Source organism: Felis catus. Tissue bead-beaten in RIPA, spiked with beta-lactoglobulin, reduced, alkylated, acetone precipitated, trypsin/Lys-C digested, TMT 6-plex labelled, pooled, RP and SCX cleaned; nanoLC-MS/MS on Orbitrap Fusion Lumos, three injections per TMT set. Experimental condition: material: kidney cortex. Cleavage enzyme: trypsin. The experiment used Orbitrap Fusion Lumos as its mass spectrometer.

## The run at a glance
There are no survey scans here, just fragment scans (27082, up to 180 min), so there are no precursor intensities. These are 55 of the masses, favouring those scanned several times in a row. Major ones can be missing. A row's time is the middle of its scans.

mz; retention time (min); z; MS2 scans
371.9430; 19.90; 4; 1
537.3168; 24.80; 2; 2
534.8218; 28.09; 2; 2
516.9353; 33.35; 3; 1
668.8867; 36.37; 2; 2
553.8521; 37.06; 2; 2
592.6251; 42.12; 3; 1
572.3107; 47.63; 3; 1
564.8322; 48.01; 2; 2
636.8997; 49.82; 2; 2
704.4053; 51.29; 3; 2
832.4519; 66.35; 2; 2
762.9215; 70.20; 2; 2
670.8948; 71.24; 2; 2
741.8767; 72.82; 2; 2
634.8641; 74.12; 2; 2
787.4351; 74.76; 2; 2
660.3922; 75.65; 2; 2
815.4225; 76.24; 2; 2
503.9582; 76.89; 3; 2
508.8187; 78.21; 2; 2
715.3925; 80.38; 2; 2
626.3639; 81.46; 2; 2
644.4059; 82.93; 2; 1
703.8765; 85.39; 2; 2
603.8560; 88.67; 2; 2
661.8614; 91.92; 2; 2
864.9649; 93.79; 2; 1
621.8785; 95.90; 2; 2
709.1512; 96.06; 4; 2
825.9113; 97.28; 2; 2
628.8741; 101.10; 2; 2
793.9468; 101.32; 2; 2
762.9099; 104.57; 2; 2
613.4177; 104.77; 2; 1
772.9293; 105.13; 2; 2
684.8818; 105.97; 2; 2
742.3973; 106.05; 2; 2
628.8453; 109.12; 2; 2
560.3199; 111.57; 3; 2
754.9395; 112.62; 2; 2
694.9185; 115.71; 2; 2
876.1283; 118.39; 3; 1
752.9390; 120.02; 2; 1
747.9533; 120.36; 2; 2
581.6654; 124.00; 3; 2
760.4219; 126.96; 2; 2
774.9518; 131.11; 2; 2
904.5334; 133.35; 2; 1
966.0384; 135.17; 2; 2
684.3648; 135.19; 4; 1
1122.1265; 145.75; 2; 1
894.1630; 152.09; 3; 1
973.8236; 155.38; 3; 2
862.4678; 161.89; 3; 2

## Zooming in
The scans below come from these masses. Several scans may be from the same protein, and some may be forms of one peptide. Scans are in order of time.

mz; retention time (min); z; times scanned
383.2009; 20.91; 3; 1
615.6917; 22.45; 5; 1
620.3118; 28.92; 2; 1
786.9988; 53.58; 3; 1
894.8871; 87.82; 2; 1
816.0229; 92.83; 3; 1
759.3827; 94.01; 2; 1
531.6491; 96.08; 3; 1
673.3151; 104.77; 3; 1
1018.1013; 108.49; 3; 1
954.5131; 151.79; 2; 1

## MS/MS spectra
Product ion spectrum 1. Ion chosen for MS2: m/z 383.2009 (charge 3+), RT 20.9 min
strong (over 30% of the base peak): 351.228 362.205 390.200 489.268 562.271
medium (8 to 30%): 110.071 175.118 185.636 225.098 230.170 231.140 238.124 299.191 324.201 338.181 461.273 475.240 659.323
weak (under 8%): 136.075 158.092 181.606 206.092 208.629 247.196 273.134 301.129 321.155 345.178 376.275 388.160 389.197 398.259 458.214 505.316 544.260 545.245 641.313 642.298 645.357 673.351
Proposed sequence: [TMT6plex]-C[Carbamidomethyl]VPSHYR (high)
Source protein: EGF-like domain-containing protein (LRP2, A0ABI8A380)
Fragment matches: imm. H = 110.071, imm. Y = 136.075, y1-NH3 = 158.092, y1 = 175.118, internal SH = 225.098, cleaved tag = 230.170, y3 2+ = 238.124, internal HY-CO = 273.134, internal HY = 301.129, y2-NH3 = 321.155, y2 = 338.181, a1 = 362.205, internal SHY = 388.160, b1 = 390.200, y3-NH3 = 458.214, a2 = 461.273, y3 = 475.240, b2 = 489.268, y4-H2O = 544.260, y4-NH3 = 545.245, y4 = 562.271, y5-H2O = 641.313, y5-NH3 = 642.298, a4 = 645.357, y5 = 659.323, b4 = 673.351

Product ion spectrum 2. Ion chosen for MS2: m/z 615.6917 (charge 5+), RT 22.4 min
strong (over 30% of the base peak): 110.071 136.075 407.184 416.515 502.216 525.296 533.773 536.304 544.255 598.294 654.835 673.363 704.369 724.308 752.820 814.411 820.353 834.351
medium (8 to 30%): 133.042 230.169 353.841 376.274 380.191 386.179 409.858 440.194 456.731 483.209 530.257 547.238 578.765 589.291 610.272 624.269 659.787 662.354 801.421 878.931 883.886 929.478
Proposed sequence: [TMT6plex]-TGHHQC[Carbamidomethyl]HC[Carbamidomethyl]AEGYVLEHQQHC[Carbamidomethyl]K[TMT6plex] (high)
Source protein: EGF-like domain-containing protein (LRP2, A0ABI8A380)
Fragment matches: imm. H = 110.071, imm. C(cam) = 133.042, imm. Y = 136.075, cleaved tag = 230.169, y1 = 376.274, internal LEH = 380.191, b8 3+ = 416.515, b9 3+ = 440.194, y5-NH3 2+ = 456.731, b10 3+ = 483.209, b11 3+ = 502.216, b3 = 525.296, y6 2+ = 533.773, y2 = 536.304, b7 2+ = 544.255, y7-H2O 2+ = 589.291, y7 2+ = 598.294, b8 2+ = 624.269, y8 2+ = 654.835, b9 2+ = 659.787, b4 = 662.354, y3 = 673.363, y9 2+ = 704.369, b10 2+ = 724.308, b11 2+ = 752.820, y4 = 801.421, y11 2+ = 814.411, b12 2+ = 834.351, y12 2+ = 878.931, b13 2+ = 883.886, y5 = 929.478

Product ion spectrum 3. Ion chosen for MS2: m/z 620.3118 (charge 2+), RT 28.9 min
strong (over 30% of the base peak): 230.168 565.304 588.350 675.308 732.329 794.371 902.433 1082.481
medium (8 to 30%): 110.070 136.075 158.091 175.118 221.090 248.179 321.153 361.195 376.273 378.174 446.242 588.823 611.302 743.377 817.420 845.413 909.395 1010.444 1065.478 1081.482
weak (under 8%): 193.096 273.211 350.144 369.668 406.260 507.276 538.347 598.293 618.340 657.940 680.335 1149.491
Proposed sequence: [TMT6plex]-TDNDGLGYR (high)
Source protein: EGF-like domain-containing protein (LRP2, A0ABI8A380)
Fragment matches: imm. Y = 136.075, y1-NH3 = 158.091, y1 = 175.118, internal GY-CO = 193.096, internal GY = 221.090, cleaved tag = 230.168, y2-NH3 = 321.153, y3-NH3 = 378.174, b2 = 446.242, y5 = 565.304, precursor-H2O 2+ = 611.302, b4 = 675.308, y6 = 680.335, b5 = 732.329, y7 = 794.371, a6 = 817.420, b6 = 845.413, b7 = 902.433, y8 = 909.395

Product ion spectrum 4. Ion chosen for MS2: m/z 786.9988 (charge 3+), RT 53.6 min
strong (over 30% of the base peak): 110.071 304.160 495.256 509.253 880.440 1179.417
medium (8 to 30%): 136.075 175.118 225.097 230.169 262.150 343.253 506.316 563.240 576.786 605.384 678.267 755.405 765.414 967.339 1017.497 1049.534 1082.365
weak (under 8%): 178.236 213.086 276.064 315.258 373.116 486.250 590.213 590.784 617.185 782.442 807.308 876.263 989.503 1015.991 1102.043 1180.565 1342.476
Proposed sequence: [TMT6plex]-IYVC[Carbamidomethyl]DHYPDC[Carbamidomethyl]EDGSDER (high)
Source protein: EGF-like domain-containing protein (LRP2, A0ABI8A380)
Fragment matches: imm. H = 110.071, imm. Y = 136.075, y1 = 175.118, internal PD = 213.086, cleaved tag = 230.169, internal C[Carbamidomethyl]D = 276.064, y2 = 304.160, a1 = 315.258, b1 = 343.253, internal PDC[Carbamidomethyl] = 373.116, b2 = 506.316, b6 2+ = 509.253, y5 = 563.240, y10 2+ = 590.213, b7 2+ = 590.784, b3 = 605.384, internal PDC[Carbamidomethyl]ED = 617.185, y6 = 678.267, b4 = 765.414, y7 = 807.308, b5 = 880.440, y8 = 967.339, a6 = 989.503, b6 = 1017.497, y9 = 1082.365, y10 = 1179.417, b7 = 1180.565, y11 = 1342.476

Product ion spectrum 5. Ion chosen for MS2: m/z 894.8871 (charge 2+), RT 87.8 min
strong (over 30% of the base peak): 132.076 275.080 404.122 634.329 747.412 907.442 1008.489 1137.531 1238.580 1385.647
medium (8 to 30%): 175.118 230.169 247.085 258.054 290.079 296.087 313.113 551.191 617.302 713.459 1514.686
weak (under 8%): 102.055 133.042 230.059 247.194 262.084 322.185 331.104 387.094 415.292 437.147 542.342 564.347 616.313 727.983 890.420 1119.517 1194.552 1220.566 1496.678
Proposed sequence: NC[Carbamidomethyl]EFTETC[Carbamidomethyl]LPSQFR (high)
Source protein: EGF-like domain-containing protein (LRP2, A0ABI8A380)
Fragment matches: imm. E = 102.055, imm. C(cam) = 133.042, y1 = 175.118, a2 = 247.085, b2-NH3 = 258.054, internal TC[Carbamidomethyl] = 262.084, b2 = 275.080, internal C[Carbamidomethyl]E = 290.079, y2 = 322.185, b3-NH3 = 387.094, b3 = 404.122, internal C[Carbamidomethyl]EF = 437.147, b4 = 551.191, y5-H2O = 616.313, y5-NH3 = 617.302, y5 = 634.329, y6 = 747.412, y7-NH3 = 890.420, y7 = 907.442, y8 = 1008.489, y9-H2O = 1119.517, y9 = 1137.531, y10-H2O = 1220.566, y10 = 1238.580, y11 = 1385.647, y12-H2O = 1496.678, y12 = 1514.686

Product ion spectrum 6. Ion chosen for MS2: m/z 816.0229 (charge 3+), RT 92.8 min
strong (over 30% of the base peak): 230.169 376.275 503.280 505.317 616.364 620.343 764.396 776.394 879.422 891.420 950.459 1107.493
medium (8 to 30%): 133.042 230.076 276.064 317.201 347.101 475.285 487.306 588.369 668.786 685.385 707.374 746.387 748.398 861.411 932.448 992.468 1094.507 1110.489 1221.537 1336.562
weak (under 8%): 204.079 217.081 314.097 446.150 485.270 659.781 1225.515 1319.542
Proposed sequence: [TMT6plex]-SWLC[Carbamidomethyl]DTDNDC[Carbamidomethyl]ADGSDEK[TMT6plex] (high)
Source protein: EGF-like domain-containing protein (LRP2, A0ABI8A380)
Fragment matches: imm. C(cam) = 133.042, internal DT = 217.081, internal DN = 230.076, cleaved tag = 230.169, internal C[Carbamidomethyl]D = 276.064, b1 = 317.201, internal DC[Carbamidomethyl]A = 347.101, y1 = 376.275, internal DTDN = 446.150, a2 = 475.285, b2-H2O = 485.270, y2-H2O = 487.306, b2 = 503.280, y2 = 505.317, a3 = 588.369, b3 = 616.364, y3 = 620.343, y4 = 707.374, y5-H2O = 746.387, a4 = 748.398, y5 = 764.396, b4 = 776.394, y6-H2O = 861.411, y6 = 879.422, b5 = 891.420, y7-H2O = 932.448, y7 = 950.459, b6 = 992.468, b7 = 1107.493, y8 = 1110.489, b8 = 1221.537, y9 = 1225.515, b9-NH3 = 1319.542, b9 = 1336.562

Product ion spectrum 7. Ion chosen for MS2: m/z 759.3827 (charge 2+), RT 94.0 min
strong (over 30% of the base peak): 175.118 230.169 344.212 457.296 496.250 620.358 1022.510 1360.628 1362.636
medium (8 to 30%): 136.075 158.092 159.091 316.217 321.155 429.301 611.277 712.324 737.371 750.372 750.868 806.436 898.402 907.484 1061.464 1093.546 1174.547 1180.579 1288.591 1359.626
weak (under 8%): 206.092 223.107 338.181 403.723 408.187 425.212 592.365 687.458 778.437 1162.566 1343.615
Proposed sequence: [TMT6plex]-NLYWTDASYR (high)
Source protein: EGF-like domain-containing protein (LRP2, A0ABI8A380)
Fragment matches: imm. Y = 136.075, y1-NH3 = 158.092, imm. W = 159.091, y1 = 175.118, cleaved tag = 230.169, a1 = 316.217, y2-NH3 = 321.155, y2 = 338.181, b1 = 344.212, y3-NH3 = 408.187, y3 = 425.212, a2 = 429.301, b2 = 457.296, y4 = 496.250, a3 = 592.365, y5 = 611.277, b3 = 620.358, y6 = 712.324, precursor-H2O 2+ = 750.372, precursor-NH3 2+ = 750.868, a4 = 778.437, b4 = 806.436, y7 = 898.402, b5 = 907.484, b6 = 1022.510, y8 = 1061.464, b7 = 1093.546, b8-H2O = 1162.566, y9 = 1174.547, b8 = 1180.579

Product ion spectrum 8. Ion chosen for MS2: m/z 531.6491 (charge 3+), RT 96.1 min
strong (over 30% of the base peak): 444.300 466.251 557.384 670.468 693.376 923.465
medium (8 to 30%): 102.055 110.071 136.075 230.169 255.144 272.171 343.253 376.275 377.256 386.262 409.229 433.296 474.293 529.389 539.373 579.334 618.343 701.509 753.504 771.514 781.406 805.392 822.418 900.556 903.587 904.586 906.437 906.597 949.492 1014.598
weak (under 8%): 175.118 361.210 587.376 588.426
Proposed sequence: [TMT6plex]-ITLITENLGHPR (high)
Source protein: EGF-like domain-containing protein (LRP2, A0ABI8A380)
Fragment matches: imm. E = 102.055, imm. H = 110.071, y1 = 175.118, cleaved tag = 230.169, y2-NH3 = 255.144, y2 = 272.171, b1 = 343.253, y3 = 409.229, b2 = 444.300, y4 = 466.251, a3 = 529.389, b3-H2O = 539.373, b3 = 557.384, y5 = 579.334, b4 = 670.468, y6 = 693.376, b5-H2O = 753.504, b5 = 771.514, y7-NH3 = 805.392, y7 = 822.418, b6 = 900.556, y8-NH3 = 906.437, y8 = 923.465, b7 = 1014.598

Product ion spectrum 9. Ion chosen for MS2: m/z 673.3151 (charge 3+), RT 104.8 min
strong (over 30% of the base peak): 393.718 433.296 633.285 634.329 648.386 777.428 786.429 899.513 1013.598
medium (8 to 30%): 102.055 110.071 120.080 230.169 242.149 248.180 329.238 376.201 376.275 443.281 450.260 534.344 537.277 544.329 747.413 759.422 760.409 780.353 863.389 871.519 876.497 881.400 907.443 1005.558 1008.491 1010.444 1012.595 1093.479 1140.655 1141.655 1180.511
Against scan 5, this peptide measures about 229.16 Da heavier. The peaks in common include that scan's y5, y6, y7 and y8. Moved by the same mass: scan 5's b3 to 633.285, b4 to 780.353.
Proposed sequence: [TMT6plex]-NC[Carbamidomethyl]EFTETC[Carbamidomethyl]LPSQFR (high)
Source protein: EGF-like domain-containing protein (LRP2, A0ABI8A380)
Fragment matches: imm. E = 102.055, imm. F = 120.080, cleaved tag = 230.169, y4 = 537.277, b3 = 633.285, y5 = 634.329, y6 = 747.413, b4 = 780.353, b5-H2O = 863.389, b5 = 881.400, y7 = 907.443, y8 = 1008.491, b6 = 1010.444, b7-H2O = 1093.479
Probable second peptide in the scan: [TMT6plex]-VNTQNLLQVENTGK[TMT6plex], 3+, precursor 672.72. Ions: y1 = 376.275, y2 = 433.296, b2 = 443.281, y3 = 534.344, b3 = 544.329, y4 = 648.386, y5 = 777.428, b5 = 786.429, y6 = 876.497, b6 = 899.513, b7 = 1012.595, b8 = 1140.655

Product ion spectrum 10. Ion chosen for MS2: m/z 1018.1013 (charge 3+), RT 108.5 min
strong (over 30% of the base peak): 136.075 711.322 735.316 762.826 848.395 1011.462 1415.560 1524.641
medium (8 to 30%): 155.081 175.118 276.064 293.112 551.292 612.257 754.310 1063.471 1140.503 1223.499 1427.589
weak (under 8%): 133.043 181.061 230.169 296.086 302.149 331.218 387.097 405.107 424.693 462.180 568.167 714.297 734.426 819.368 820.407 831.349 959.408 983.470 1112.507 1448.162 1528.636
Proposed sequence: [TMT6plex]-TC[Carbamidomethyl]EDIYEC[Carbamidomethyl]DIPGFC[Carbamidomethyl]SQHC[Carbamidomethyl]YNVR (high)
Source protein: EGF-like domain-containing protein (LRP2, A0ABI8A380)
Fragment matches: imm. C(cam) = 133.043, imm. Y = 136.075, internal PG = 155.081, y1 = 175.118, cleaved tag = 230.169, internal C[Carbamidomethyl]D = 276.064, internal YE = 293.112, internal PGF = 302.149, b1 = 331.218, internal C[Carbamidomethyl]ED-H2O = 387.097, internal C[Carbamidomethyl]ED = 405.107, y6 2+ = 424.693, internal PGFC[Carbamidomethyl] = 462.180, y4 = 551.292, internal YEC[Carbamidomethyl]D = 568.167, y9 2+ = 612.257, y5 = 711.322, y11 2+ = 714.297, b4 = 735.316, y12-NH3 2+ = 754.310, y12 2+ = 762.826, y13 2+ = 819.368, a5 = 820.407, y6-NH3 = 831.349, b5 = 848.395, y7-NH3 = 959.408, a6 = 983.470, b6 = 1011.462, y8 = 1063.471, a7 = 1112.507, b7 = 1140.503, y9 = 1223.499, b9 = 1415.560, y11 = 1427.589, y12 = 1524.641, b10 = 1528.636

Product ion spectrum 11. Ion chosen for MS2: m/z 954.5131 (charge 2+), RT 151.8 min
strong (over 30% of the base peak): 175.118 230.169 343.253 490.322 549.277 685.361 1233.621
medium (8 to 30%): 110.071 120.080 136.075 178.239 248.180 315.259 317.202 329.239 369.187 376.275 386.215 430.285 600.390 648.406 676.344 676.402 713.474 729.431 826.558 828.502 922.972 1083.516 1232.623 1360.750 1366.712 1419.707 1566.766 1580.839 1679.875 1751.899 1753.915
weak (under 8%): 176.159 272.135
Proposed sequence: [TMT6plex]-IFWPSGITIDYPNR (fairly high)
Source protein: EGF-like domain-containing protein (LRP2, A0ABI8A380)
Fragment matches: imm. F = 120.080, imm. Y = 136.075, y1 = 175.118, cleaved tag = 230.169, y2-NH3 = 272.135, a1 = 315.259, b1 = 343.253, y3-NH3 = 369.187, y3 = 386.215, b2 = 490.322, y4 = 549.277, a3 = 648.406, b3 = 676.402, y11 = 1232.623
Probable second peptide in the scan: [TMT6plex]-VTIGLLPWDGPGEGLR, 2+, precursor 955.04. Ions: b2 = 430.285, b4 = 600.390, y7 = 685.361, b5 = 713.474, b6 = 826.558, y10 = 1083.516, y13 = 1366.712, y15 = 1580.839

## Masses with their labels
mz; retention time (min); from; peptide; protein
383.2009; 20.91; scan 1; [TMT6plex]-C[Carbamidomethyl]VPSHYR; LRP2
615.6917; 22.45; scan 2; [TMT6plex]-TGHHQC[Carbamidomethyl]HC[Carbamidomethyl]AEGYVLEHQQHC[Carbamidomethyl]K[TMT6plex]; LRP2
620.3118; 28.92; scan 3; [TMT6plex]-TDNDGLGYR; LRP2
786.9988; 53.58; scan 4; [TMT6plex]-IYVC[Carbamidomethyl]DHYPDC[Carbamidomethyl]EDGSDER; LRP2
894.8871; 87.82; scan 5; NC[Carbamidomethyl]EFTETC[Carbamidomethyl]LPSQFR; LRP2
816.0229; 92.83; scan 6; [TMT6plex]-SWLC[Carbamidomethyl]DTDNDC[Carbamidomethyl]ADGSDEK[TMT6plex]; LRP2
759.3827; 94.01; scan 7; [TMT6plex]-NLYWTDASYR; LRP2
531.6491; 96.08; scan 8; [TMT6plex]-ITLITENLGHPR; LRP2
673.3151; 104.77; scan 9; [TMT6plex]-NC[Carbamidomethyl]EFTETC[Carbamidomethyl]LPSQFR; LRP2
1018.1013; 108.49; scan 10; [TMT6plex]-TC[Carbamidomethyl]EDIYEC[Carbamidomethyl]DIPGFC[Carbamidomethyl]SQHC[Carbamidomethyl]YNVR; LRP2
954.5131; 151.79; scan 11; [TMT6plex]-IFWPSGITIDYPNR; LRP2

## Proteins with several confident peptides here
- Scans 1, 2, 3, 4, 5, 6, 7, 8, 9, 10 and 11: 10 peptides of EGF-like domain-containing protein (LRP2, A0ABI8A380). These scans cover residues 199-215, 366-386, 500-511, 678-686, 795-804, 1036-1042, 1123-1153, 1390-1411 and 1600-1613 of its 4651 residues.